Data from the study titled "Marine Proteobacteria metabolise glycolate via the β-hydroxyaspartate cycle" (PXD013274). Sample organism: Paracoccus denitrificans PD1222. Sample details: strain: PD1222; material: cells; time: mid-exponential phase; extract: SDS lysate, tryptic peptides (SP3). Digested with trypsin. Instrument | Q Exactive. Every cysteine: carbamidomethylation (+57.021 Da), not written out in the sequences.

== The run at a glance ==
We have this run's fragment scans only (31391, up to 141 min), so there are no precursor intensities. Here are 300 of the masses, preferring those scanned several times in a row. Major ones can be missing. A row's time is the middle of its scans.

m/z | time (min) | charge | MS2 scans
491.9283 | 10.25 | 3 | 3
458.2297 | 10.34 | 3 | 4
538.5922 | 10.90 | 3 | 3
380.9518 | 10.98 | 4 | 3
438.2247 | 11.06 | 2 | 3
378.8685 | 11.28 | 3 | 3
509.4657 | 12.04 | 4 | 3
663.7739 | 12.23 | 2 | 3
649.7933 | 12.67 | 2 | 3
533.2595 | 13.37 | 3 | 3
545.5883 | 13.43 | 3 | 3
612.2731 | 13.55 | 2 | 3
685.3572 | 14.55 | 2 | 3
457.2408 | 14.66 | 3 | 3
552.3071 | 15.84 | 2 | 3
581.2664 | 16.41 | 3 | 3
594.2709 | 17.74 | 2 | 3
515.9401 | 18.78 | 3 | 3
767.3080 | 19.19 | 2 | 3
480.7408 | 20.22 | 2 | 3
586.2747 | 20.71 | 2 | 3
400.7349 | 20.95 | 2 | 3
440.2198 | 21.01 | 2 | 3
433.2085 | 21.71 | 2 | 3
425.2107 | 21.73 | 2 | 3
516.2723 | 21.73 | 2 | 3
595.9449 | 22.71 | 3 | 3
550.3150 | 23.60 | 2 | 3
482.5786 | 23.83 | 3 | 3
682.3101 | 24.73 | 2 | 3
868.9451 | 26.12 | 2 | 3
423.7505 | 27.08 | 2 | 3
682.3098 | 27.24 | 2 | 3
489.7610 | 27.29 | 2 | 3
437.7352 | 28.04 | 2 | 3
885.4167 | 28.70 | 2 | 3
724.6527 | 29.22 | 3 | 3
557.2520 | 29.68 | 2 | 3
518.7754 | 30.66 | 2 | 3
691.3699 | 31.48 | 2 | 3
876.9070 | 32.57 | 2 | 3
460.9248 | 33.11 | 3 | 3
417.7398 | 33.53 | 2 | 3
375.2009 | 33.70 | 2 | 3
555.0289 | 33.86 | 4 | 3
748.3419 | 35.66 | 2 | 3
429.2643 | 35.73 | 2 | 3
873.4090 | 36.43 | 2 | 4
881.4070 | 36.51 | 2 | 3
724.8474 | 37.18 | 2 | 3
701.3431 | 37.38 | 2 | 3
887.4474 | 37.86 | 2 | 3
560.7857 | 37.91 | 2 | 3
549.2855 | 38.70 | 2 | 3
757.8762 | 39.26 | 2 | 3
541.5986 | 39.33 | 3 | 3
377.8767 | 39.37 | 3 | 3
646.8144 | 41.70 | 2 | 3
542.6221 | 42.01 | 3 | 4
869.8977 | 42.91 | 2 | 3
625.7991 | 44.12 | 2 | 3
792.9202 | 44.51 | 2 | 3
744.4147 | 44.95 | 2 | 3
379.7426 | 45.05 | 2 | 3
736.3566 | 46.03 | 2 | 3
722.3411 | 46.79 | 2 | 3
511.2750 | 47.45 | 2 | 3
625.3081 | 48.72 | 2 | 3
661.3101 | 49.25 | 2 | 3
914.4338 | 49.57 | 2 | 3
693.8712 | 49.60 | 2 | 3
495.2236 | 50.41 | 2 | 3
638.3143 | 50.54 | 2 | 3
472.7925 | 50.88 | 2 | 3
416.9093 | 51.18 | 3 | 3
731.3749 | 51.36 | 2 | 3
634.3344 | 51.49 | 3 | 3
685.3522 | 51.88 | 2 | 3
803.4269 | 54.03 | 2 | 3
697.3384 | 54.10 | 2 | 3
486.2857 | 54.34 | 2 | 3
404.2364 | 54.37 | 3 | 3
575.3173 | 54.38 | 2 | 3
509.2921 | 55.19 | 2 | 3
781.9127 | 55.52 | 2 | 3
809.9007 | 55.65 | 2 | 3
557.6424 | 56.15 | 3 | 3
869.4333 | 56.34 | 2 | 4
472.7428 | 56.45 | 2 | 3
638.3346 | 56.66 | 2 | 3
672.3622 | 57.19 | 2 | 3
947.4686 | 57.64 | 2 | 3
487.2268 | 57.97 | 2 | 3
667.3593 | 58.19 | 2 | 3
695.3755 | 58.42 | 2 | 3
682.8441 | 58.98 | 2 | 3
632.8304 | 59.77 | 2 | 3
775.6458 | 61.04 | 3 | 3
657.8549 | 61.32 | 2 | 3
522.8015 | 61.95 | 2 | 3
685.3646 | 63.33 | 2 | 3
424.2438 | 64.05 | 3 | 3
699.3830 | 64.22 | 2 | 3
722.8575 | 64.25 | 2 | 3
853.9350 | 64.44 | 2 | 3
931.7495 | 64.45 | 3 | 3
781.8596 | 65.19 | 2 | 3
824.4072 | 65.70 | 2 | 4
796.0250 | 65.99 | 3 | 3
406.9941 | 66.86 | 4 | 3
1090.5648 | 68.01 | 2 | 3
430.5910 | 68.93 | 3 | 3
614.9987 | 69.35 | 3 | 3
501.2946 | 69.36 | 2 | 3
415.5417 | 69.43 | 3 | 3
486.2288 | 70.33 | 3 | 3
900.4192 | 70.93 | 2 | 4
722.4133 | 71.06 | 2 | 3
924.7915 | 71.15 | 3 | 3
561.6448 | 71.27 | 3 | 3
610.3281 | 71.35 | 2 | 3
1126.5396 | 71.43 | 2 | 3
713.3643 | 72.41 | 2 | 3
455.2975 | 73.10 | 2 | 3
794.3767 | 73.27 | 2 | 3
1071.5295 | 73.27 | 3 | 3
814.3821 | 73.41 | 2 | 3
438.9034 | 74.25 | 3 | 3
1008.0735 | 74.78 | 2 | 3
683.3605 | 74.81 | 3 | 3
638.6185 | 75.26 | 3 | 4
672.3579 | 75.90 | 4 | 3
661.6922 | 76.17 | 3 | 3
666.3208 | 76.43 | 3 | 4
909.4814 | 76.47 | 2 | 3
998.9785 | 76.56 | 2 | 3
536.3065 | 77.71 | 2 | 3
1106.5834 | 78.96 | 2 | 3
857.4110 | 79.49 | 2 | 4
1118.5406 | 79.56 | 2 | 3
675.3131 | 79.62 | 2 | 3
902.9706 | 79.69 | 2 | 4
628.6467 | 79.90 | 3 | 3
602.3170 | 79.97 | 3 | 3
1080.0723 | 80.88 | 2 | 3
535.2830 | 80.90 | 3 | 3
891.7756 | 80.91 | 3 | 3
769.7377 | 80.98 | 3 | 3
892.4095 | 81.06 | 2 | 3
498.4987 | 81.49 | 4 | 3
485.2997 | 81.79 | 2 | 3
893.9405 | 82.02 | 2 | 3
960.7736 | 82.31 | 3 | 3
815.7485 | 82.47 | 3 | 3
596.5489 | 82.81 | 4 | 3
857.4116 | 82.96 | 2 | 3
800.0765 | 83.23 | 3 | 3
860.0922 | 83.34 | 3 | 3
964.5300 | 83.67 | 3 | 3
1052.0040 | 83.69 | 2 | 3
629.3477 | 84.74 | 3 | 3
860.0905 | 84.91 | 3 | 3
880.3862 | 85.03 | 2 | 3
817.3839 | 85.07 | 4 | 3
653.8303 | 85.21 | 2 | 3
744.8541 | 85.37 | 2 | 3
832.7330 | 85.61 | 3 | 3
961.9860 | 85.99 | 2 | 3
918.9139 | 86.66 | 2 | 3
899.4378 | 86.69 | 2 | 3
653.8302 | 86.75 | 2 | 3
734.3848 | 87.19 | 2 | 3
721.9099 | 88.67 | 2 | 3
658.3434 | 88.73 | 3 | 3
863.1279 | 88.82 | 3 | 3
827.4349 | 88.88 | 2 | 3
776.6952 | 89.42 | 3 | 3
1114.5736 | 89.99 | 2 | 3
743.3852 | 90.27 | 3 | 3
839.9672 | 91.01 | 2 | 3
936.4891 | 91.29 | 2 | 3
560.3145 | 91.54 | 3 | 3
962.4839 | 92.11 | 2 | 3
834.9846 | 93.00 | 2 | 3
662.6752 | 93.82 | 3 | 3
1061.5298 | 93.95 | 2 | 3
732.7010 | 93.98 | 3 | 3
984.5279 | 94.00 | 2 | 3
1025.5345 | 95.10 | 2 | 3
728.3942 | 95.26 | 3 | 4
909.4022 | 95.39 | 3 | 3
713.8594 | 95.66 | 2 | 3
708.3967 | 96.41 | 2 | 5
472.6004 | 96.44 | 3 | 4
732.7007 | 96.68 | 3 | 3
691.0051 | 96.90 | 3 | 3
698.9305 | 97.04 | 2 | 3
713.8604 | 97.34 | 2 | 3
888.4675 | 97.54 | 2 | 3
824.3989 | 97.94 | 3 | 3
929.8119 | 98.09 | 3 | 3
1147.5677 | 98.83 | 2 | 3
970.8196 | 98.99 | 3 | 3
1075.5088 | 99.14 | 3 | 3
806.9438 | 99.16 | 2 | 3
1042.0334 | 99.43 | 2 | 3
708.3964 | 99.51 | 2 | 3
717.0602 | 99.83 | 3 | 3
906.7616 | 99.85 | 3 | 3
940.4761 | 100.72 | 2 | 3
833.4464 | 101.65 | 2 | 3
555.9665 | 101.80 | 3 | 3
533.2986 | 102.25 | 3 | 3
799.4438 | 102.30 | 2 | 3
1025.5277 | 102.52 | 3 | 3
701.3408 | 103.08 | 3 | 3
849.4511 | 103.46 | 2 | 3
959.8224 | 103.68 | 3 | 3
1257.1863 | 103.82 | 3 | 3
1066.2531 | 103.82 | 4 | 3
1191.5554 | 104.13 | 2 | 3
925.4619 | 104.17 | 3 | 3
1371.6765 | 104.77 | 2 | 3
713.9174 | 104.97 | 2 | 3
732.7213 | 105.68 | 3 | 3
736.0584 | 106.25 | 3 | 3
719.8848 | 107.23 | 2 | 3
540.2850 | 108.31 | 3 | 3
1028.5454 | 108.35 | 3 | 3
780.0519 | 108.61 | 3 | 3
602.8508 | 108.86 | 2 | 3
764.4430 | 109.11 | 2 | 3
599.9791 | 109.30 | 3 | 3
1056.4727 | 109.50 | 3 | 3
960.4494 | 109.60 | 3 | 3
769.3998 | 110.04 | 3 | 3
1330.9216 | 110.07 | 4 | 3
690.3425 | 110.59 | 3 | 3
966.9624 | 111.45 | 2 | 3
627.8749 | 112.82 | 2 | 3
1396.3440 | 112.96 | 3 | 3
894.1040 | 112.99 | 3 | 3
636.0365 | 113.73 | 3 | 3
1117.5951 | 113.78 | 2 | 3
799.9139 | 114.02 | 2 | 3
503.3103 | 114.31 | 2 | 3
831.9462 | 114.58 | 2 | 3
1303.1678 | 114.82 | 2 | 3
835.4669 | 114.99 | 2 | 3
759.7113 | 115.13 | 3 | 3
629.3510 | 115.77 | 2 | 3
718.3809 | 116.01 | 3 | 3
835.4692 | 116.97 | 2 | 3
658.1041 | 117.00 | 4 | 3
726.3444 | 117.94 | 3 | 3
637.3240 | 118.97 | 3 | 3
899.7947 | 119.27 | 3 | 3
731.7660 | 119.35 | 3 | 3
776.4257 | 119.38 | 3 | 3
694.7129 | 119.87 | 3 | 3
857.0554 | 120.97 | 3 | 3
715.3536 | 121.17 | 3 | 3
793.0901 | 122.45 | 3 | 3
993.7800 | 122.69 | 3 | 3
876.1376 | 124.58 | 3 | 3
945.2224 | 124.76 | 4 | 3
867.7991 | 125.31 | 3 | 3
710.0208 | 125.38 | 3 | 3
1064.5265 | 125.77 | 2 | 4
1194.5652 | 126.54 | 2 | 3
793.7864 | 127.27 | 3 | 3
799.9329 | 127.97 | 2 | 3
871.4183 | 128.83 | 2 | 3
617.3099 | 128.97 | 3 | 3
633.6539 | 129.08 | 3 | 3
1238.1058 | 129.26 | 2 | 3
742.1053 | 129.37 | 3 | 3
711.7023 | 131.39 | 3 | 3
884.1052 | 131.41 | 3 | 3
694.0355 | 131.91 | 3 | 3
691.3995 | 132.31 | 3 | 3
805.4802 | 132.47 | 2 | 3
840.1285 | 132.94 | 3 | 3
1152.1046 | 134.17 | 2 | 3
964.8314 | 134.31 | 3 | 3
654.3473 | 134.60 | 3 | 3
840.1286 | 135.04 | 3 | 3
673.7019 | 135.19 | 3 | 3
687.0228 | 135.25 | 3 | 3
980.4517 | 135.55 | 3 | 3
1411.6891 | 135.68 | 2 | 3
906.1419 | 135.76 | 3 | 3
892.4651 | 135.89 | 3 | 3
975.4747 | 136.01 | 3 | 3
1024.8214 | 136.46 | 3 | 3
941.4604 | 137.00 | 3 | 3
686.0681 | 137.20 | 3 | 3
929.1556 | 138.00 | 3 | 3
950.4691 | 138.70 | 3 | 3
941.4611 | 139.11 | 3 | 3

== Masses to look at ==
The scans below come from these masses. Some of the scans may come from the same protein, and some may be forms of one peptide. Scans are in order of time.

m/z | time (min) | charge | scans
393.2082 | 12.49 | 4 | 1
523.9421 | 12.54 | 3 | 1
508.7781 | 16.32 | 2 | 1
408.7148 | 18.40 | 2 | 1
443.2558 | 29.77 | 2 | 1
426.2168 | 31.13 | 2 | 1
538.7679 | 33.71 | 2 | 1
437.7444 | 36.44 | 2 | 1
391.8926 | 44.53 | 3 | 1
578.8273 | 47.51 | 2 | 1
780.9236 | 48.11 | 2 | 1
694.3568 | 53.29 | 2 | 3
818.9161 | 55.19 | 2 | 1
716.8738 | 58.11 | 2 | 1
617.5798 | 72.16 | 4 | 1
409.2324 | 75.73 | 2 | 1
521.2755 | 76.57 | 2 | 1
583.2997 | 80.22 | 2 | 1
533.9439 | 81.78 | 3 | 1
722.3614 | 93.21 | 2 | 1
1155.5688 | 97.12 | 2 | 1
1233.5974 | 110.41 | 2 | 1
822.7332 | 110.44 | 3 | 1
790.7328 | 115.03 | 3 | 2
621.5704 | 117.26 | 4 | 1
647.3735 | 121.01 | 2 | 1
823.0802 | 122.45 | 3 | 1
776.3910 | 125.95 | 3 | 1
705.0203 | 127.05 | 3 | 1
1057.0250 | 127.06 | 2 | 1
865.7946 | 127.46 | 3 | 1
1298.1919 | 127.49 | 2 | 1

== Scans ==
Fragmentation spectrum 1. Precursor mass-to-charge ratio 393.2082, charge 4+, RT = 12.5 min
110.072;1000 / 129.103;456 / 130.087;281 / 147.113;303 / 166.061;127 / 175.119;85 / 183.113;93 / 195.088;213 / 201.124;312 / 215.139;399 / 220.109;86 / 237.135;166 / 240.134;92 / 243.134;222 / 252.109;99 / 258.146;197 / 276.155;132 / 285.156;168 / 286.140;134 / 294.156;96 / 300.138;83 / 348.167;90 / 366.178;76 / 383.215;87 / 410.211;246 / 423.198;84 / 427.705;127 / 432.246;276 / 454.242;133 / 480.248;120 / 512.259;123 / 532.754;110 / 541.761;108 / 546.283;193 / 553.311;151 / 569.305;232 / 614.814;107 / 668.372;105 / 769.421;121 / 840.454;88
Candidate peptides:
1) IEVHGGHATVHGVEK (99%)
Marked peaks:
y1: 147.113
y2: 276.155
y4: 432.246
y5: 569.305
y5 2+: 285.156
y6: 668.372
y7: 769.421
y8: 840.454
y11 2+: 546.283
y12 2+: 614.814
y12 3+: 410.211
b2: 243.134
b4 2+: 240.134
y1-H2O: 129.103
y1-NH3: 130.087
y2-H2O: 258.146
a2: 215.139
int(TV-H2O): 183.113
int(HG): 195.088
int(TV): 201.124
int(VH): 237.135
int(HGG): 252.109
int(GVE): 286.140
int(VHG): 294.156
int(EVH-H2O): 348.167
int(EVH): 366.178
int(EVHG): 423.198
imm. H: 110.072

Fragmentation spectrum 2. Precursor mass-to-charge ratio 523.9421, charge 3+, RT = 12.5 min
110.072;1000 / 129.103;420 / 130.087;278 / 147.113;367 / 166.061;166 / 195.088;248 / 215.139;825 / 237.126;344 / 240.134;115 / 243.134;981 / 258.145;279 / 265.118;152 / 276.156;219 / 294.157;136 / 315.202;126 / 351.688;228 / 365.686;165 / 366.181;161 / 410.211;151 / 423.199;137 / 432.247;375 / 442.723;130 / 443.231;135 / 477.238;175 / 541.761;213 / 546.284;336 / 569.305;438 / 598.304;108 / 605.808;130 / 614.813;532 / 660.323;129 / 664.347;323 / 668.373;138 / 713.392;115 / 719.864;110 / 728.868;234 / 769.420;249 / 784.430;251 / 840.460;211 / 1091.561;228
The same neutral mass as scan 1, in a different charge state and at about the same time. The peaks in common include that scan's y4, y5, y6, y7, y8, y11 2+, y12 2+ and y12 3+.
Candidate peptides:
1) IEVHGGHATVHGVEK (99%)
Marked peaks:
y1: 147.113
y2: 276.156
y4: 432.247
y5: 569.305
y6: 668.373
y7: 769.420
y8: 840.460
y11: 1091.561
y11 2+: 546.284
y12 2+: 614.813
y12 3+: 410.211
y13 2+: 664.347
y13 3+: 443.231
y14 2+: 728.868
b2: 243.134
b4 2+: 240.134
b7 2+: 365.686
b12 2+: 598.304
y1-H2O: 129.103
y1-NH3: 130.087
y2-H2O: 258.145
y12-H2O 2+: 605.808
y14-H2O 2+: 719.864
b9-H2O 2+: 442.723
a2: 215.139
int(HG): 195.088
int(VHG): 294.157
int(EVHG): 423.199
imm. H: 110.072

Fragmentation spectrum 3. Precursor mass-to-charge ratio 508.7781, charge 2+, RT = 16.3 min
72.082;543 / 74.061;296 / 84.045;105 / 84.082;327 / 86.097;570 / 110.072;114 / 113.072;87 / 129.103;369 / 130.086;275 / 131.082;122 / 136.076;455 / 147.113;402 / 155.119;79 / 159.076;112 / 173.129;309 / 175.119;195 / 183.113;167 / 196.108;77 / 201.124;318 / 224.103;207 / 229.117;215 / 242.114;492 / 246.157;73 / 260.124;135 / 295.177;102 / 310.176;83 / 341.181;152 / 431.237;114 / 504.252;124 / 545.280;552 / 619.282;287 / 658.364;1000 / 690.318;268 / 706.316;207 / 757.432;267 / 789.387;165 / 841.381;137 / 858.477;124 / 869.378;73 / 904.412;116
Candidate peptides:
1) GTTVINNAAR (98%)
Marked peaks:
y1: 175.119
y2: 246.157
y4: 431.237
y5: 545.280
y6: 658.364
y7: 757.432
y8: 858.477
b2: 159.076
b3: 260.124
b3-H2O: 242.114
b4-H2O: 341.181
a2: 131.082
int(TV-CO): 173.129
int(TV-H2O): 183.113
int(TV): 201.124
imm. V: 72.082
imm. T: 74.061
imm. L/I: 86.097

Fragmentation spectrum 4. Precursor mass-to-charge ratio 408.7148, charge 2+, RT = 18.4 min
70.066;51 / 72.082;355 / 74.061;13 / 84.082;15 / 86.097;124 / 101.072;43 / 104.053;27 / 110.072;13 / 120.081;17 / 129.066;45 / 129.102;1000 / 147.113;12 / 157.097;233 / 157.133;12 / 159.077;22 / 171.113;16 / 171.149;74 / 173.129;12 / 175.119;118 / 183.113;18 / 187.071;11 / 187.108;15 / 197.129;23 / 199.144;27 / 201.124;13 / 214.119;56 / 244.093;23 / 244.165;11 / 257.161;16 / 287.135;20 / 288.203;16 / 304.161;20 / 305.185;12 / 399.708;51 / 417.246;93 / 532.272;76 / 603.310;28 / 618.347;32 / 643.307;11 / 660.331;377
Candidate peptides:
1) GVGADIER (99%)
Marked peaks:
y1: 175.119
y2: 304.161
y3: 417.246
y4: 532.272
y5: 603.310
y6: 660.331
b2: 157.097
b3: 214.119
y2-NH3: 287.135
y6-NH3: 643.307
a2: 129.102
p-H2O 2+: 399.708
int(GA-CO): 101.072
int(GA): 129.066
int(AD-CO): 159.077
int(AD): 187.071
int(GAD): 244.093
imm. V: 72.082
imm. L/I: 86.097

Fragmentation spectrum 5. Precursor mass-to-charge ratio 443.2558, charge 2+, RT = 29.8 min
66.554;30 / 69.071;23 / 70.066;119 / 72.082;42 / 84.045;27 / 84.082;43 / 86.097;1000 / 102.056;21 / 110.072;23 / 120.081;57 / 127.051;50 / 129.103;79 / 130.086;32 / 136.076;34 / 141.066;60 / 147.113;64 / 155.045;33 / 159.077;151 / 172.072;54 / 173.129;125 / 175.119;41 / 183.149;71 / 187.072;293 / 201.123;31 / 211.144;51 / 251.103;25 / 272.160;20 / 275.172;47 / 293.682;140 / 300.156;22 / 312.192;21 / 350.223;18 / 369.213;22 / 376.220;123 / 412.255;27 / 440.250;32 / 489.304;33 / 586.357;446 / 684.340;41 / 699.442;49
Candidate peptides:
1) GEIPITGAK (99%)
Marked peaks:
y1: 147.113
y3: 275.172
y4: 376.220
y5: 489.304
y6: 586.357
y6 2+: 293.682
y7: 699.442
y7 2+: 350.223
b2: 187.072
b3: 300.156
y1-H2O: 129.103
y1-NH3: 130.086
y2-NH3: 201.123
a2: 159.077
a3: 272.160
int(IP-CO): 183.149
int(IP): 211.144
int(PIT): 312.192
int(PITG): 369.213
int(PITGA): 440.250
imm. P: 70.066
imm. E-H2O: 84.045
imm. K-NH3: 84.082
imm. L/I: 86.097
imm. E: 102.056

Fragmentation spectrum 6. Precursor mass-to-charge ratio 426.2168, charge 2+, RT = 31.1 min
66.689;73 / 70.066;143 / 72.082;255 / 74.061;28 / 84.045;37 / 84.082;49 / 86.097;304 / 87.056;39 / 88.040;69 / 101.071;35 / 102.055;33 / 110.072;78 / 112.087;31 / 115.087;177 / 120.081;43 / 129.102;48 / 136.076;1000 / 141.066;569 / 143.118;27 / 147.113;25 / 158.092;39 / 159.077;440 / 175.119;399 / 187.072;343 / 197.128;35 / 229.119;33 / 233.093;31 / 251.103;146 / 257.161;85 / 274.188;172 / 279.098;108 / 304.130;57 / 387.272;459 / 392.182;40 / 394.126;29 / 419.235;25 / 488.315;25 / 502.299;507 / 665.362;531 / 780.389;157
Candidate peptides:
1) ADYDIVR (99%)
Marked peaks:
y1: 175.119
y2: 274.188
y3: 387.272
y4: 502.299
y5: 665.362
y6: 780.389
b2: 187.072
y1-NH3: 158.092
y2-NH3: 257.161
a2: 159.077
int(DI): 229.119
int(DY-CO): 251.103
int(DY): 279.098
int(YDI): 392.182
int(DYD): 394.126
imm. V: 72.082
imm. L/I: 86.097
imm. D: 88.040
imm. R-NH3: 112.087
imm. Y: 136.076

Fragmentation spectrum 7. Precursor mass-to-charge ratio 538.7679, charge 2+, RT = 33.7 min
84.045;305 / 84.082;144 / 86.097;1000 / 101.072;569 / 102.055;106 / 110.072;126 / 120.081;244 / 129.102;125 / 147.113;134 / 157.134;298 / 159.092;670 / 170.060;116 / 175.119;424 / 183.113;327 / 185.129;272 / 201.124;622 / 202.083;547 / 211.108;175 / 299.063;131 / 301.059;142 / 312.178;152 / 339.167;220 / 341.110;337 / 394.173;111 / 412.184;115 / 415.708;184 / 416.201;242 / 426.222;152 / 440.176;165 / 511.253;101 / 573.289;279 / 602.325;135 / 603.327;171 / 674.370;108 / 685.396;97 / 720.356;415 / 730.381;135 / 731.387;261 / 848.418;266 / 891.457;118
Candidate peptides:
1) EVQFFNHR (99%)
Marked peaks:
y1: 175.119
y2: 312.178
y3: 426.222
y4: 573.289
y5: 720.356
y6: 848.418
y6-NH3 2+: 416.201
b2-H2O: 211.108
b3-H2O: 339.167
a1: 102.055
a2: 201.124
imm. E-H2O: 84.045
imm. Q: 101.072
imm. H: 110.072
imm. F: 120.081

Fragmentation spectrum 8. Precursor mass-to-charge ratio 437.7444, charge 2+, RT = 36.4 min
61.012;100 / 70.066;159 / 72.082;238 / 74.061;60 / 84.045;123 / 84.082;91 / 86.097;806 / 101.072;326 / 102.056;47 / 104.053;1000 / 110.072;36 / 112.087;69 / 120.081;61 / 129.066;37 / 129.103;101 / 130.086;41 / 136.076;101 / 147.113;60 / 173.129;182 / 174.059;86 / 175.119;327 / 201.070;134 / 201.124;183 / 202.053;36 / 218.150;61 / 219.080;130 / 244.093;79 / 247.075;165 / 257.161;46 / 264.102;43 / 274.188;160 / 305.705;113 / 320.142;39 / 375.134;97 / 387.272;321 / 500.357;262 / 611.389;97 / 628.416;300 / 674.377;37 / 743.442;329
Candidate peptides:
1) MDQIIVR (99%)
Marked peaks:
y1: 175.119
y2: 274.188
y3: 387.272
y4: 500.357
y5: 628.416
y6: 743.442
b2: 247.075
b3: 375.134
y2-NH3: 257.161
y5-NH3: 611.389
a2: 219.080
int(DQ): 244.093
imm. V: 72.082
imm. Q-NH3: 84.045
imm. L/I: 86.097
imm. Q: 101.072
imm. M: 104.053
imm. R-NH3: 112.087

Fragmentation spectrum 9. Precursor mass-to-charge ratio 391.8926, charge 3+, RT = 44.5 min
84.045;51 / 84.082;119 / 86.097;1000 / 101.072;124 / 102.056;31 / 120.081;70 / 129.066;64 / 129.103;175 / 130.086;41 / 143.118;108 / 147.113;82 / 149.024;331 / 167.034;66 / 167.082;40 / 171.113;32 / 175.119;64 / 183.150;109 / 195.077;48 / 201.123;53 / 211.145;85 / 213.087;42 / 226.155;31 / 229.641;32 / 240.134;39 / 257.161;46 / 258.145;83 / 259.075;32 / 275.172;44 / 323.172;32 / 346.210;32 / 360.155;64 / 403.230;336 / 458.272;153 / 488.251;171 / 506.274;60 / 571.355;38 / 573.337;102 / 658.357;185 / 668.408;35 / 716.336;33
Candidate peptides:
1) KPDFLGIGAQK (99%)
Marked peaks:
y1: 147.113
y2: 275.172
y3: 346.210
y4: 403.230
y6: 573.337
b2: 226.155
b4: 488.251
b6: 658.357
y1-H2O: 129.103
y1-NH3: 130.086
y2-H2O: 257.161
y2-NH3: 258.145
b3-H2O: 323.172
int(GA): 129.066
int(LG-CO): 143.118
int(LG): 171.113
int(PD): 213.087
int(PDF): 360.155
imm. Q-NH3: 84.045
imm. K-NH3: 84.082
imm. L/I: 86.097
imm. Q: 101.072
imm. F: 120.081

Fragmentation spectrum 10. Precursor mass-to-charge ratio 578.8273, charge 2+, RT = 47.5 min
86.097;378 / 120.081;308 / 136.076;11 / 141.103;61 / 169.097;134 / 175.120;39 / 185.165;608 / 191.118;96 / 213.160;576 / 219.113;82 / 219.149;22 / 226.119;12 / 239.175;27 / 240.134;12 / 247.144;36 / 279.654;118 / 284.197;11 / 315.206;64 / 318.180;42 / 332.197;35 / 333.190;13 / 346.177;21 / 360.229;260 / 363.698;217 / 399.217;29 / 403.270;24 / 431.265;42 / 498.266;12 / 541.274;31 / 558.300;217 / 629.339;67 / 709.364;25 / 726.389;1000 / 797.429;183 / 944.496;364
Candidate peptides:
1) LVFAPAPQGTR (99%)
Marked peaks:
y1: 175.120
y3: 333.190
y5: 558.300
y5 2+: 279.654
y6: 629.339
y7: 726.389
y7 2+: 363.698
y8: 797.429
y8 2+: 399.217
y9: 944.496
b2: 213.160
b3: 360.229
b4: 431.265
y5-NH3: 541.274
y7-NH3: 709.364
a2: 185.165
a4: 403.270
int(AP-CO): 141.103
int(AP): 169.097
int(FA-CO): 191.118
int(FA): 219.113
int(VF-CO): 219.149
int(PQ): 226.119
int(APA): 240.134
int(VF): 247.144
int(VFA): 318.180
imm. L/I: 86.097
imm. F: 120.081

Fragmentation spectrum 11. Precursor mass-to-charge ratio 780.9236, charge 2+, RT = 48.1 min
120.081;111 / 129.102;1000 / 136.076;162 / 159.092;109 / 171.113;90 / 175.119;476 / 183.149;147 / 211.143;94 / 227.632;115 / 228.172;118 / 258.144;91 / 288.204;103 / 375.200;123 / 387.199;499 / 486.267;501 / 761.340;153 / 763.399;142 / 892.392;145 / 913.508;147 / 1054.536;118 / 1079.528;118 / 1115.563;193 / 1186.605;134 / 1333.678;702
Candidate peptides:
1) KVFASDNTLVVPDR (99%)
Marked peaks:
y1: 175.119
y3: 387.199
y4: 486.267
y8: 913.508
y10: 1115.563
y11: 1186.605
y12: 1333.678
b2: 228.172
b2-NH3: 211.143
imm. F: 120.081

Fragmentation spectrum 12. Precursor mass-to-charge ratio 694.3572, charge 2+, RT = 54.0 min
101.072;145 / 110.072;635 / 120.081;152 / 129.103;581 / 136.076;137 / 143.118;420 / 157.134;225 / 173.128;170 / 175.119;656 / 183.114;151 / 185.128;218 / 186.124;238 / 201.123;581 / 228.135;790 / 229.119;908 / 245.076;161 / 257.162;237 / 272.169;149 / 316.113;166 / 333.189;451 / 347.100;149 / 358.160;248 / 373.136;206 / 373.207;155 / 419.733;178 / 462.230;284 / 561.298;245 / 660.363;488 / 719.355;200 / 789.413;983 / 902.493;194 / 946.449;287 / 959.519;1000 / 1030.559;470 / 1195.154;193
Candidate peptides:
1) LDEAGIEVVETGR (99%)
Marked peaks:
y1: 175.119
y3: 333.189
y4: 462.230
y5: 561.298
y6: 660.363
y7: 789.413
y8: 902.493
y9: 959.519
y10: 1030.559
b2: 229.119
b3: 358.160
a2: 201.123
int(DE): 245.076
int(DEA): 316.113
int(DEAG): 373.136

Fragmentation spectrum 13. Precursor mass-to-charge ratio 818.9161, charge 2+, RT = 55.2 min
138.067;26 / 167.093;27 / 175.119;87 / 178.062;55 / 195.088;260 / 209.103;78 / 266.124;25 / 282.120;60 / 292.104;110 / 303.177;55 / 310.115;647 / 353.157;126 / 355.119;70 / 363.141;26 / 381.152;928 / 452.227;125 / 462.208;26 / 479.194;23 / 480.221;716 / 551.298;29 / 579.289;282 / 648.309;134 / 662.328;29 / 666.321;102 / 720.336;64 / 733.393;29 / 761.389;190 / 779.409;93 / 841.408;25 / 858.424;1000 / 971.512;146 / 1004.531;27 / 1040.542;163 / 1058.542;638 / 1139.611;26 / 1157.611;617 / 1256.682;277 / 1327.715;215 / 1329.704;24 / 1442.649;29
Candidate peptides:
1) DGHAVVSLPGGCAIGAR (99%)
Marked peaks:
y1: 175.119
y3: 303.177
y9: 858.424
y10: 971.512
y11: 1058.542
y12: 1157.611
y13: 1256.682
y14: 1327.715
b3: 310.115
b4: 381.152
b5: 480.221
b6: 579.289
b7: 666.321
b8: 779.409
y9-NH3: 841.408
y12-H2O: 1139.611
b3-H2O: 292.104
b4-H2O: 363.141
b5-H2O: 462.208
b7-H2O: 648.309
a3: 282.120
a4: 353.157
a5: 452.227
a6: 551.298
int(GH-CO): 167.093
int(GH): 195.088
int(HA): 209.103
int(GHA): 266.124

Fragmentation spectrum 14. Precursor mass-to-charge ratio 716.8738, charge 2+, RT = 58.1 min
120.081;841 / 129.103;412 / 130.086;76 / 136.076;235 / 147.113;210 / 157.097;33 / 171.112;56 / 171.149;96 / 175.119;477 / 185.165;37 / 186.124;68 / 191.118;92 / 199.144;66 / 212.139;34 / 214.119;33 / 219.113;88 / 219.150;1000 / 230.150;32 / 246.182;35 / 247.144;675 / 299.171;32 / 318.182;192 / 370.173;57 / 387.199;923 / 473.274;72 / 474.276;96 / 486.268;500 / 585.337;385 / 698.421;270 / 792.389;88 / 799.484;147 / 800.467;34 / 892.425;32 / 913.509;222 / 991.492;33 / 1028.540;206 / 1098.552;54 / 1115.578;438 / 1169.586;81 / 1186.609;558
Against scan 11, this peptide measures about 128.10 Da lighter. Shared peaks include scan 11's y1, y3, y4, y8, y10 and y11.
Candidate peptides:
1) VFASDNTLVVPDR (99%)
Marked peaks:
y1: 175.119
y3: 387.199
y4: 486.268
y5: 585.337
y6: 698.421
y8: 913.509
y9: 1028.540
y10: 1115.578
y11: 1186.609
b2: 247.144
b3: 318.182
y3-NH3: 370.173
y10-NH3: 1098.552
y11-NH3: 1169.586
a2: 219.150
int(VV-CO): 171.149
int(FA-CO): 191.118
int(VV): 199.144
int(FA): 219.113
imm. F: 120.081

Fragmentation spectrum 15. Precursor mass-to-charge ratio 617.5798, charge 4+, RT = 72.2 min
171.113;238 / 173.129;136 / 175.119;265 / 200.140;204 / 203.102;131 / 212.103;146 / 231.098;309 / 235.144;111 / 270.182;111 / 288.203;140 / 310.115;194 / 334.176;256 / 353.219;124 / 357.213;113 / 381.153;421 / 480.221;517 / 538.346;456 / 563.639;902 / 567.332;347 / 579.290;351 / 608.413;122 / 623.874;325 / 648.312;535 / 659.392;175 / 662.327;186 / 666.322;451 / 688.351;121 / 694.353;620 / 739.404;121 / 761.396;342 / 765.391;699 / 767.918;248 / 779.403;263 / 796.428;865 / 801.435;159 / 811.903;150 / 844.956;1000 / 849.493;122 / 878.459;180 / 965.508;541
Relative to scan 13, the neutral mass is about 830.47 Da heavier. Recurring here: that scan's b3, b4, b5, b6, b7, b8 and y1.
Candidate peptides:
1) DGHAVVSLPGGCAIGARPVDLHLR (99%)
Marked peaks:
y1: 175.119
y2: 288.203
y4: 538.346
y7: 849.493
y10 2+: 567.332
y11 2+: 623.874
y12 2+: 659.392
y13 2+: 739.404
y14 2+: 767.918
y15 2+: 796.428
y16 2+: 844.956
y16 3+: 563.639
b3: 310.115
b4: 381.153
b5: 480.221
b6: 579.290
b7: 666.322
b8: 779.403
b7-H2O: 648.312
b8-H2O: 761.396
int(AV): 171.113
int(PGG): 212.103
int(AVV): 270.182
int(AVVS): 357.213

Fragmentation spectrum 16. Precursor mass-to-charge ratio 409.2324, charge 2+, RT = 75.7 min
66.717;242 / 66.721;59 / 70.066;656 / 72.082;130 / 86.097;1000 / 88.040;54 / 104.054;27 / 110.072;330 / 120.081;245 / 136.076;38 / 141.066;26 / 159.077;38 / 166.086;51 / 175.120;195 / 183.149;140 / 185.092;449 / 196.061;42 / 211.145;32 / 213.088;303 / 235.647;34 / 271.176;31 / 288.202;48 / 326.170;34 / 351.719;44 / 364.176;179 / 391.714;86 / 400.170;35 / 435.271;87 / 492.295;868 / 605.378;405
Candidate peptides:
1) DPLGFLR (99%)
Marked peaks:
y1: 175.120
y2: 288.202
y3: 435.271
y4: 492.295
y5: 605.378
y6 2+: 351.719
b2: 213.088
b3: 326.170
y2-NH3: 271.176
a1: 88.040
a2: 185.092
int(PL-CO): 183.149
int(PL): 211.145
imm. P: 70.066
imm. L/I: 86.097
imm. F: 120.081

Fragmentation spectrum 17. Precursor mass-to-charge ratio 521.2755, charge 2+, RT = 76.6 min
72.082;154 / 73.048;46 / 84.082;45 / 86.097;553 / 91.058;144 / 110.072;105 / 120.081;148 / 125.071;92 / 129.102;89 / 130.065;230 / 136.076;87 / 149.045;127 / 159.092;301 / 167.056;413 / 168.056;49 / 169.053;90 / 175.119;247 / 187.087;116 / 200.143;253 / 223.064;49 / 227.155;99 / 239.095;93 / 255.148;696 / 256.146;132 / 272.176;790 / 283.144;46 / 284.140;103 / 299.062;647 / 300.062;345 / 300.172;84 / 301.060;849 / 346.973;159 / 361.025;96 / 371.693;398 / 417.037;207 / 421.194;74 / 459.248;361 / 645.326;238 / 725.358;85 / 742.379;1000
Candidate peptides:
1) WLPWHFR (99%)
Marked peaks:
y1: 175.119
y3: 459.248
y4: 645.326
y5: 742.379
y5 2+: 371.693
b2: 300.172
y5-NH3: 725.358
a2: 272.176
int(PW-CO): 256.146
int(PW): 284.140
imm. L/I: 86.097
imm. H: 110.072
imm. F: 120.081
imm. W: 159.092

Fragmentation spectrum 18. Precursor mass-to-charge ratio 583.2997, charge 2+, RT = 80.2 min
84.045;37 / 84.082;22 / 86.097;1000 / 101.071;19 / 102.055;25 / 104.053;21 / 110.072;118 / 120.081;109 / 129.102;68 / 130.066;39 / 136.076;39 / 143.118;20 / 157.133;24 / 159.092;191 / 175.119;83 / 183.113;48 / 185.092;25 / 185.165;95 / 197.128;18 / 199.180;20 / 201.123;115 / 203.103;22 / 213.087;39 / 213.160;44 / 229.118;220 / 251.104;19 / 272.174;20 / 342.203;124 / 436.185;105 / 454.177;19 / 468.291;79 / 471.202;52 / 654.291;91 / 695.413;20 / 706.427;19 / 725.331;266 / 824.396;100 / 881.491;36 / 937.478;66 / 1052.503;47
Candidate peptides:
1) IDLVAAFCEK (99%)
Marked peaks:
y3: 436.185
y5: 654.291
y6: 725.331
y7: 824.396
y8: 937.478
y9: 1052.503
b2: 229.118
b3: 342.203
y1-H2O: 129.102
a2: 201.123
int(LV-CO): 185.165
int(LV): 213.160
imm. E-H2O: 84.045
imm. K-NH3: 84.082
imm. L/I: 86.097
imm. E: 102.055
imm. F: 120.081

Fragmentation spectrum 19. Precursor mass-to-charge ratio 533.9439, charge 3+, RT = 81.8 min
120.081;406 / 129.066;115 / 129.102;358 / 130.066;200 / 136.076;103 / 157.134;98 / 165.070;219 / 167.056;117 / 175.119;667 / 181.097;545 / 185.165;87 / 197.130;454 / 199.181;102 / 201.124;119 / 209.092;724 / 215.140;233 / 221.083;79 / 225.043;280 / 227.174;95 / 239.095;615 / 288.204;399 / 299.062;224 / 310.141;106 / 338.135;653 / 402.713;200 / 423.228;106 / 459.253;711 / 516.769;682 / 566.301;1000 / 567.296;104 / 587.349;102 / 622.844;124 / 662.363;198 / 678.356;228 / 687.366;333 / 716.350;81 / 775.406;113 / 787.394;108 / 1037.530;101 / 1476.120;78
Candidate peptides:
1) EPEIVDLAECLRR (99%)
Marked peaks:
y1: 175.119
y6 2+: 402.713
y7 2+: 459.253
y8 2+: 516.769
y9 2+: 566.301
y10 2+: 622.844
y11 2+: 687.366
y5-NH3: 716.350
y6-NH3: 787.394
y11-H2O 2+: 678.356
b2-H2O: 209.092
b3-H2O: 338.135

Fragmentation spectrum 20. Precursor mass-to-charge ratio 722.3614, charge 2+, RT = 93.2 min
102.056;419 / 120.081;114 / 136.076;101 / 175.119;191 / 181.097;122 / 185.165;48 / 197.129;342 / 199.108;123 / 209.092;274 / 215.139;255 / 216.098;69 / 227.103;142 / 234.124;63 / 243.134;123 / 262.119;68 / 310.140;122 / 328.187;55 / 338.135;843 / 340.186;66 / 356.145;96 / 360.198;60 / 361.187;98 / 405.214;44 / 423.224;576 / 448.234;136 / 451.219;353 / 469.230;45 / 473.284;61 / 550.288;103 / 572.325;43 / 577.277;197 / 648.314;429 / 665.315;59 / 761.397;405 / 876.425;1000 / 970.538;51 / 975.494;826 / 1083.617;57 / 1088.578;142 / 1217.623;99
Candidate peptides:
1) EPEIVDLAECLR (99%)
Marked peaks:
y1: 175.119
y3: 448.234
y4: 577.277
y5: 648.314
y6: 761.397
y7: 876.425
y8: 975.494
y9: 1088.578
y10: 1217.623
b2: 227.103
b3: 356.145
b4: 469.230
b2-H2O: 209.092
b3-H2O: 338.135
b4-H2O: 451.219
b5-H2O: 550.288
b6-H2O: 665.315
a1: 102.056
a2: 199.108
int(EI-CO): 215.139
int(EI): 243.134
int(IVD): 328.187
int(PEI): 340.186

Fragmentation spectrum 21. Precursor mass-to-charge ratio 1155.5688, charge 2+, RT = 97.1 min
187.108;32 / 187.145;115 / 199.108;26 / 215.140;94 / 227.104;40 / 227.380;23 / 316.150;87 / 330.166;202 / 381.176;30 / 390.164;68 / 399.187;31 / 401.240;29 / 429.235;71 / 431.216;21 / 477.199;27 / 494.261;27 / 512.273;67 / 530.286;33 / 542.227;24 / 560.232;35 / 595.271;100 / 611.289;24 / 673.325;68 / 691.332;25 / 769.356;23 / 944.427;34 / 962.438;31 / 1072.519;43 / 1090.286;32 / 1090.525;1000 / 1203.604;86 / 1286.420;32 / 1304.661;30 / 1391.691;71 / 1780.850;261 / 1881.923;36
Candidate peptides:
1) TIDVTPEYSTLPPEGVDFMAK (90%)
Marked peaks:
y5: 611.289
y10: 1090.525
y11: 1203.604
y12: 1304.661
y13: 1391.691
y16: 1780.850
b2: 215.140
b3: 330.166
b4: 429.235
b5: 530.286
y10-H2O: 1072.519
b5-H2O: 512.273
a2: 187.145
a4: 401.240
int(TP): 199.108
int(PE): 227.104
int(DVT): 316.150
int(PPEG): 381.176
int(PEY): 390.164
int(PEYS): 477.199
int(PPEGVD): 595.271
int(PEYSTL): 691.332

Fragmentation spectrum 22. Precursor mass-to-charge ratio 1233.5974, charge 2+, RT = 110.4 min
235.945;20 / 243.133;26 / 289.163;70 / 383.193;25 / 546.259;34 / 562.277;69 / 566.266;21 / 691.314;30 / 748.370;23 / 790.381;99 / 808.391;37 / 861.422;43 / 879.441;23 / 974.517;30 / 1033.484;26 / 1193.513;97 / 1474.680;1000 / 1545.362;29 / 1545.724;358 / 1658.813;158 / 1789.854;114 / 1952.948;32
Candidate peptides:
1) IELGTYMLAPAICGGEVECLGGR (99%)
Marked peaks:
y3: 289.163
y5: 562.277
y6: 691.314
y7: 790.381
y10: 1033.484
y11: 1193.513
y14: 1474.680
y15: 1545.724
y16: 1658.813
y17: 1789.854
b2: 243.133
b7: 808.391
b9-H2O: 974.517

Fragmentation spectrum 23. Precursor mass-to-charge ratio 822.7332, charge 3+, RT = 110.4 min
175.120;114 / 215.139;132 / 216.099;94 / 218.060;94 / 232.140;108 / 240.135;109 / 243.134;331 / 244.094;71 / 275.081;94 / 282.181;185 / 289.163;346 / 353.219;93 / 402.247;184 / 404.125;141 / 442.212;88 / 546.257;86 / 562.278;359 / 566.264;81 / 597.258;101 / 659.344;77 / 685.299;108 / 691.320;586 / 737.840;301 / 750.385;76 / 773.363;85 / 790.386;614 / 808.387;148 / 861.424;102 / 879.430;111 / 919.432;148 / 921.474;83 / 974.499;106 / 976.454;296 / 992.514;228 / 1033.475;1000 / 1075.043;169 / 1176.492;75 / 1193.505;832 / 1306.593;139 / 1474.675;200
Same neutral mass as scan 22, at another charge and at about the same time. Recurring here: that scan's b7, y3, y5, y6, y7, y10, y11 and y14.
Candidate peptides:
1) IELGTYMLAPAICGGEVECLGGR (99%)
Marked peaks:
y1: 175.120
y2: 232.140
y3: 289.163
y4: 402.247
y5: 562.278
y6: 691.320
y7: 790.386
y8: 919.432
y9: 976.454
y10: 1033.475
y11: 1193.505
y11 2+: 597.258
y12: 1306.593
y14: 1474.675
y14 2+: 737.840
y15 2+: 773.363
b2: 243.134
b7: 808.387
b8: 921.474
b9: 992.514
b6-H2O: 659.344
b9-H2O: 974.499
a2: 215.139
int(CG): 218.060
int(APA): 240.135
int(GGE): 244.094
int(CGG): 275.081
int(LAP): 282.181
int(LAPA): 353.219
int(CGGE): 404.125
int(PAIC): 442.212

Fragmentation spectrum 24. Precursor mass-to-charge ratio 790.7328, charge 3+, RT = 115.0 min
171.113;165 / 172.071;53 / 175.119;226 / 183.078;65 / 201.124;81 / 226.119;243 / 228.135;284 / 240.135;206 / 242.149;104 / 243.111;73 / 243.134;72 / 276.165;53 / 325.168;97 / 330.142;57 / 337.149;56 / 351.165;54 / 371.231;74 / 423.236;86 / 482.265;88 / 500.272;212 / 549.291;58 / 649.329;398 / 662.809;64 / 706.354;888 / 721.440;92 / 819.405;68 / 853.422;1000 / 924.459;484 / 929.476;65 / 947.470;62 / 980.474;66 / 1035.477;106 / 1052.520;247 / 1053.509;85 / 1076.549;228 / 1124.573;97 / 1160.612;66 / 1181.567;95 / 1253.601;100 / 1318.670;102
Candidate peptides:
1) EKLEPQFGFLEQAFGPEFTR (99%)
Marked peaks:
y1: 175.119
y2: 276.165
y3: 423.236
y5: 649.329
y5 2+: 325.168
y6: 706.354
y7: 853.422
y8: 924.459
y9: 1052.520
y10: 1181.567
b3: 371.231
b4: 500.272
b8: 929.476
b9: 1076.549
b11: 1318.670
b2-H2O: 240.135
b4-H2O: 482.265
int(PQ): 226.119
int(LE): 243.134

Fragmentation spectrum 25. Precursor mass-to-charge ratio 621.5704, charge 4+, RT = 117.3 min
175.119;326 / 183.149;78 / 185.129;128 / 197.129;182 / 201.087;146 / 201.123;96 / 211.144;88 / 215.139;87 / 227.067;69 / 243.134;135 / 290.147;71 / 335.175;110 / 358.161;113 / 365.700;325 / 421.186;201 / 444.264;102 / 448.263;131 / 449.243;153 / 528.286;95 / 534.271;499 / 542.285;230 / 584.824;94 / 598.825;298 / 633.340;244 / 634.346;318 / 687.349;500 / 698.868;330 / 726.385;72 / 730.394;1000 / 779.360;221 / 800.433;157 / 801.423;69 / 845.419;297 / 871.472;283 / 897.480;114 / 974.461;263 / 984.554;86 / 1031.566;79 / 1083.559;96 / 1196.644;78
Candidate peptides:
1) RKPATVEDWLAEIEDPVLMDR (99%)
Marked peaks:
y1: 175.119
y2: 290.147
y3: 421.186
y4: 534.271
y5: 633.340
y6: 730.394
y6 2+: 365.700
y7: 845.419
y8: 974.461
b8: 897.480
b8 2+: 449.243
b9: 1083.559
b9 2+: 542.285
b10: 1196.644
b10 2+: 598.825
b11 2+: 634.346
b12 2+: 698.868
int(LA): 185.129
int(PV): 197.129
int(AE): 201.087
int(TV): 201.123
int(EI-CO): 215.139
int(EI): 243.134
int(IED): 358.161

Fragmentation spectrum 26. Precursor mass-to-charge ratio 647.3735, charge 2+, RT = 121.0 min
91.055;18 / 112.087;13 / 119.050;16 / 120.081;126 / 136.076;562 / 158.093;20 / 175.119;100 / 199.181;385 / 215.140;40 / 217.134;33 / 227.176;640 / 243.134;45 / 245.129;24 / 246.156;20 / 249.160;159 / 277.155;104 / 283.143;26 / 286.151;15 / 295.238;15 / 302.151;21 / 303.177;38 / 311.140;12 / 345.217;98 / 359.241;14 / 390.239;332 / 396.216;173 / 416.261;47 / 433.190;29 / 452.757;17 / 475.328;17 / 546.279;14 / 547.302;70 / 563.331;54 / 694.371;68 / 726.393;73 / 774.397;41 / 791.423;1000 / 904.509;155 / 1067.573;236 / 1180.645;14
Candidate peptides:
1) LLYLPFGMIAR (98%)
Marked peaks:
y1: 175.119
y2: 246.156
y3: 359.241
y5: 547.302
y6: 694.371
y7: 791.423
y7 2+: 396.216
y8: 904.509
y8 2+: 452.757
y9: 1067.573
y10: 1180.645
b2: 227.176
b3: 390.239
y1-NH3: 158.093
y7-NH3: 774.397
a2: 199.181
int(PF-CO): 217.134
int(PF): 245.129
int(LY-CO): 249.160
int(LY): 277.155
int(PFG): 302.151
int(PFGM): 433.190
int(PFGMI): 546.279
imm. R-NH3: 112.087
imm. F: 120.081
imm. Y: 136.076

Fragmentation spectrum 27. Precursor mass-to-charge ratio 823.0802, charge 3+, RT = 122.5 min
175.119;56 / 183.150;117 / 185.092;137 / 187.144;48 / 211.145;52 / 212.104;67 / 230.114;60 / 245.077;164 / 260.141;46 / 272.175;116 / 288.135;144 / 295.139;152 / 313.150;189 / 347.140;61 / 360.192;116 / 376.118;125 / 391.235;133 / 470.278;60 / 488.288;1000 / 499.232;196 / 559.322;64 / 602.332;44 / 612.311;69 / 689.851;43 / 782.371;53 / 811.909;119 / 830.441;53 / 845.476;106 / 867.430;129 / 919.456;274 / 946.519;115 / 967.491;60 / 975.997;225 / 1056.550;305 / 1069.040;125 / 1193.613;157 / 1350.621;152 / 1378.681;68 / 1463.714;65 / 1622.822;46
Candidate peptides:
1) AGTTWLSQMLGQHPDVWAPPFK (99%)
Marked peaks:
y3: 391.235
y4: 488.288
y5: 559.322
y9: 1056.550
y10: 1193.613
y12: 1378.681
y12 2+: 689.851
y14: 1622.822
y14 2+: 811.909
y16 2+: 919.456
y17 2+: 975.997
y18 2+: 1069.040
b3: 230.114
y4-H2O: 470.278
y15-NH3 2+: 867.430
y17-NH3 2+: 967.491
b3-H2O: 212.104
b4-H2O: 313.150
b5-H2O: 499.232
b6-H2O: 612.311
int(TW-CO): 260.141
int(TW): 288.135
int(SQM): 347.140

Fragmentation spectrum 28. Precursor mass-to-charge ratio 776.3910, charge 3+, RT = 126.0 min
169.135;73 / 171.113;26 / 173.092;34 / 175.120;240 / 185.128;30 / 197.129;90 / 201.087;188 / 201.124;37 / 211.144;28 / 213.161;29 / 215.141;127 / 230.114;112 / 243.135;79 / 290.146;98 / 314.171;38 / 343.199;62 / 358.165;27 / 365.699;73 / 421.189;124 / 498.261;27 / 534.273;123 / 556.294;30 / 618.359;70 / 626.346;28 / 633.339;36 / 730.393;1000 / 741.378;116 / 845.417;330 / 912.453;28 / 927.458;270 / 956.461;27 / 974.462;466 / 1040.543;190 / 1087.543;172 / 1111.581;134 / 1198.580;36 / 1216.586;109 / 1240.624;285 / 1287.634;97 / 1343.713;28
Against scan 25, this peptide measures about 156.10 Da lighter. The peaks in common include scan 25's y2, y3, y4, y5, y6, y6 2+, y7 and y8. Moved by the same mass, divided by the ion's charge: that scan's b8 to 741.378 (b7 here), b9 to 927.458 (b8 here), b10 to 1040.543 (b9 here), b11 2+ to 556.294 (b10 2+ here).
Candidate peptides:
1) KPATVEDWLAEIEDPVLMDR (99%)
Marked peaks:
y1: 175.120
y2: 290.146
y3: 421.189
y4: 534.273
y5: 633.339
y6: 730.393
y6 2+: 365.699
y7: 845.417
y8: 974.462
y9: 1087.543
y10: 1216.586
y11: 1287.634
b6: 626.346
b7: 741.378
b8: 927.458
b9: 1040.543
b10: 1111.581
b10 2+: 556.294
b11: 1240.624
y8-H2O: 956.461
y10-H2O: 1198.580
int(PV-CO): 169.135
int(AT): 173.092
int(LA): 185.128
int(PV): 197.129
int(AE): 201.087
int(TV): 201.124
int(VL): 213.161
int(EI-CO): 215.141
int(EI): 243.135
int(LAE): 314.171

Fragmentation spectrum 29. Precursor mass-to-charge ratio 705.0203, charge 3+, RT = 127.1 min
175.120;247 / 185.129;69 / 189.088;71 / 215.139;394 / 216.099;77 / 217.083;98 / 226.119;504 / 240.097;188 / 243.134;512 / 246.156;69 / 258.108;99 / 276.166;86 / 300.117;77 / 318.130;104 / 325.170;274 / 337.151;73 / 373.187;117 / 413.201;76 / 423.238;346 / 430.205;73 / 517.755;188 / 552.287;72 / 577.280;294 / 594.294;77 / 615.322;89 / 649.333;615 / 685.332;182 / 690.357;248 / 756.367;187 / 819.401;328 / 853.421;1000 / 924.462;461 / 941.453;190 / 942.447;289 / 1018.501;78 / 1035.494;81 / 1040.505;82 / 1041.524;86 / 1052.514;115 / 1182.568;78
Relative to scan 24, the neutral mass is about 257.14 Da lighter. The peaks in common include scan 24's y1, y2, y3, y5, y5 2+, y7, y8 and y9. Shifted by that mass: scan 24's b4 to 243.134 (b2 here), b9 to 819.401 (b7 here).
Candidate peptides:
1) LEPQFGFLEQAFGPEFTR (99%)
Marked peaks:
y1: 175.120
y2: 276.166
y3: 423.238
y4: 552.287
y5: 649.333
y5 2+: 325.170
y7: 853.421
y8: 924.462
y9: 1052.514
b2: 243.134
b5: 615.322
b7: 819.401
y9-NH3: 1035.494
y9-H2O 2+: 517.755
a2: 215.139
int(PQ): 226.119
int(EQ-H2O): 240.097
int(EQ): 258.108
int(PQF): 373.187
int(PQFGF): 577.280
Another precursor seems to contribute: SETLLALSQQVNAAFDFTR, charge 3, m/z 704.36; its peaks: b2 217.083, b3 318.130, y5 685.332, y6 756.367, y8 941.453

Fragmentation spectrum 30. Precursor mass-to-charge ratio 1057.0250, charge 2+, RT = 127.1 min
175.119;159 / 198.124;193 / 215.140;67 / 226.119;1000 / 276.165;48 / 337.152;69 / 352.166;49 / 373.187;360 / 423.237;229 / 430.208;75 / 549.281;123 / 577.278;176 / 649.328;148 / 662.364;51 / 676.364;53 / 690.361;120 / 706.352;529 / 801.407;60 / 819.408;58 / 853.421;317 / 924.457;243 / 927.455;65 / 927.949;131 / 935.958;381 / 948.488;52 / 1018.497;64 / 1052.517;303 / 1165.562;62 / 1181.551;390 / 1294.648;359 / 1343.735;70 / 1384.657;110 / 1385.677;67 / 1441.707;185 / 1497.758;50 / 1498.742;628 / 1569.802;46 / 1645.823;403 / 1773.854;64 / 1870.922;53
Same neutral mass as scan 29, at another charge and at about the same time. The peaks in common include that scan's b7, y1, y2, y3, y5, y7, y8 and y9.
Candidate peptides:
1) LEPQFGFLEQAFGPEFTR (99%)
Marked peaks:
y1: 175.119
y2: 276.165
y3: 423.237
y5: 649.328
y6: 706.352
y7: 853.421
y8: 924.457
y9: 1052.517
y10: 1181.551
y11: 1294.648
y12: 1441.707
y13: 1498.742
y14: 1645.823
y15: 1773.854
y16: 1870.922
y16 2+: 935.958
b7: 819.408
y16-NH3 2+: 927.455
b7-H2O: 801.407
a2: 215.140
int(PQ-CO): 198.124
int(PQ): 226.119
int(FGF): 352.166
int(PQF): 373.187
int(PQFG): 430.208
int(PQFGF): 577.278
int(PQFGFL): 690.361
y16-NH3 2+ isotope: 927.949

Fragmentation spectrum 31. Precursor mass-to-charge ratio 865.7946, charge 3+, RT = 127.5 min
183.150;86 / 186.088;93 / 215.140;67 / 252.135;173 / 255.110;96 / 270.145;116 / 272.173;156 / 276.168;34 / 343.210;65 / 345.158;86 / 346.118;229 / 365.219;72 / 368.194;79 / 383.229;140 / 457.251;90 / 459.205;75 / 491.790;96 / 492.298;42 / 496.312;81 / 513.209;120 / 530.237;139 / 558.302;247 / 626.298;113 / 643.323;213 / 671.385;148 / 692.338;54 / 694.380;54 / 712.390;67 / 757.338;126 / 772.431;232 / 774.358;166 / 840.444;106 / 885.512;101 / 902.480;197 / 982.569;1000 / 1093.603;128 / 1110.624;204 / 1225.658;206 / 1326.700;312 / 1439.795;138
Candidate peptides:
1) NACLALMPATLLTDQPLTLTNAPR (99%)
Marked peaks:
y2: 272.173
y3: 343.210
y4: 457.251
y5: 558.302
y6: 671.385
y7: 772.431
y8: 885.512
y9: 982.569
y9 2+: 491.790
y10: 1110.624
y11: 1225.658
y12: 1326.700
y13: 1439.795
b2: 186.088
b3: 346.118
b4: 459.205
b5: 530.237
b6: 643.323
b7: 774.358
y10-NH3: 1093.603
b5-NH3: 513.209
b6-NH3: 626.298
b7-NH3: 757.338
int(TL): 215.140
int(PAT-H2O): 252.135
int(PAT): 270.145
int(ACL): 345.158
int(PATL): 383.229
int(PATLL): 496.312

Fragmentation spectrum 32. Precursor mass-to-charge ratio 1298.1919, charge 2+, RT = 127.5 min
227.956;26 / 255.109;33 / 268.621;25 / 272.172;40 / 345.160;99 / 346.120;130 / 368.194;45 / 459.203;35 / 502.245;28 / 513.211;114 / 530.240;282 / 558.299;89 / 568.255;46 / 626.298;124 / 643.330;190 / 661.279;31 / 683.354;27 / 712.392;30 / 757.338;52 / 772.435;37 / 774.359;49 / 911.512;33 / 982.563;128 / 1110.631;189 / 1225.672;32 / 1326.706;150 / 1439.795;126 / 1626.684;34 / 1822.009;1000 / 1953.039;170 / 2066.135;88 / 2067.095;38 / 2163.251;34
Same neutral mass as scan 31, at another charge and at about the same time. Shared peaks include that scan's y2, y5, y7, y9, y10, y11, y12 and y13.
Candidate peptides:
1) NACLALMPATLLTDQPLTLTNAPR (99%)
Marked peaks:
y2: 272.172
y5: 558.299
y7: 772.435
y9: 982.563
y10: 1110.631
y11: 1225.672
y12: 1326.706
y13: 1439.795
y17: 1822.009
y17 2+: 911.512
y18: 1953.039
y19: 2066.135
b3: 346.120
b4: 459.203
b5: 530.240
b6: 643.330
b7: 774.359
b5-NH3: 513.211
b6-NH3: 626.298
b7-NH3: 757.338
a5: 502.245
int(ACL): 345.160

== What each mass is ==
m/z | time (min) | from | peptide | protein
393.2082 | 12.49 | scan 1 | IEVHGGHATVHGVEK | murA
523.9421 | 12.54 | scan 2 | IEVHGGHATVHGVEK | murA
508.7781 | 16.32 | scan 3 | GTTVINNAAR | murA
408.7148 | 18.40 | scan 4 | GVGADIER | murA
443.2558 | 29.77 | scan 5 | GEIPITGAK | murA
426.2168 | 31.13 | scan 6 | ADYDIVR | murA
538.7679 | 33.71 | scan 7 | EVQFFNHR | Sulfotransferase (A1B3K7)
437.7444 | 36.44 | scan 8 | MDQIIVR | murA
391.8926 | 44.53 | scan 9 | KPDFLGIGAQK | Sulfotransferase (A1B3K7)
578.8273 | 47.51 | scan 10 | LVFAPAPQGTR | Sulfotransferase (A1B3K7)
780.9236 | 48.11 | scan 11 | KVFASDNTLVVPDR | Sulfotransferase (A1B3K7)
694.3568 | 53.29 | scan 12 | LDEAGIEVVETGR | murA
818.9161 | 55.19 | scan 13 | DGHAVVSLPGGCAIGAR | murA
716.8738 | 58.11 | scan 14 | VFASDNTLVVPDR | Sulfotransferase (A1B3K7)
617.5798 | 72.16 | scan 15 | DGHAVVSLPGGCAIGARPVDLHLR | murA
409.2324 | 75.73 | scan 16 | DPLGFLR | Sulfotransferase (A1B3K7)
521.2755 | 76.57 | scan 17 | WLPWHFR | Sulfotransferase (A1B3K7)
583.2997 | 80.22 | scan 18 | IDLVAAFCEK | murA
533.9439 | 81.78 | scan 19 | EPEIVDLAECLRR | murA
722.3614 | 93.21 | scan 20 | EPEIVDLAECLR | murA
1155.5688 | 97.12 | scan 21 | TIDVTPEYSTLPPEGVDFMAK | Sulfotransferase (A1B3K7)
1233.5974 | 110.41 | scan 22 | IELGTYMLAPAICGGEVECLGGR | murA
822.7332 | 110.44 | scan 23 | IELGTYMLAPAICGGEVECLGGR | murA
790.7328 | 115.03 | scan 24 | EKLEPQFGFLEQAFGPEFTR | Sulfotransferase (A1B3K7)
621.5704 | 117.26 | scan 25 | RKPATVEDWLAEIEDPVLMDR | Sulfotransferase (A1B3K7)
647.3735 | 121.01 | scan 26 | LLYLPFGMIAR | Sulfotransferase (A1B3K7)
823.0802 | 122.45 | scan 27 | AGTTWLSQMLGQHPDVWAPPFK | Sulfotransferase (A1B3K7)
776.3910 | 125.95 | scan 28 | KPATVEDWLAEIEDPVLMDR | Sulfotransferase (A1B3K7)
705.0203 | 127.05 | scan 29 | LEPQFGFLEQAFGPEFTR | Sulfotransferase (A1B3K7)
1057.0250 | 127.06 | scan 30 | LEPQFGFLEQAFGPEFTR | Sulfotransferase (A1B3K7)
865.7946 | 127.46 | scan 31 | NACLALMPATLLTDQPLTLTNAPR | murA
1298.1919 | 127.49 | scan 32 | NACLALMPATLLTDQPLTLTNAPR | murA

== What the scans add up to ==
- Scans 1, 2, 3, 4, 5, 6, 8, 12, 13, 15, 18, 19, 20, 22, 23, 31 and 32: 14 peptides of UDP-N-acetylglucosamine 1-carboxyvinyltransferase (murA, A1B3F9). These scans cover residues 1-7, 14-46, 85-91, 107-130, 182-204, 237-282, 349-363 and 412-419 of its 426 residues.
- Scans 7, 9, 10, 11, 14, 16, 17, 21, 24, 25, 26, 27, 28, 29 and 30: 14 peptides of Sulfotransferase (Pden_2009, A1B3K7). These scans cover residues 11-51, 59-65, 106-137, 168-188, 207-224, 243-256 and 263-282 of its 285 residues.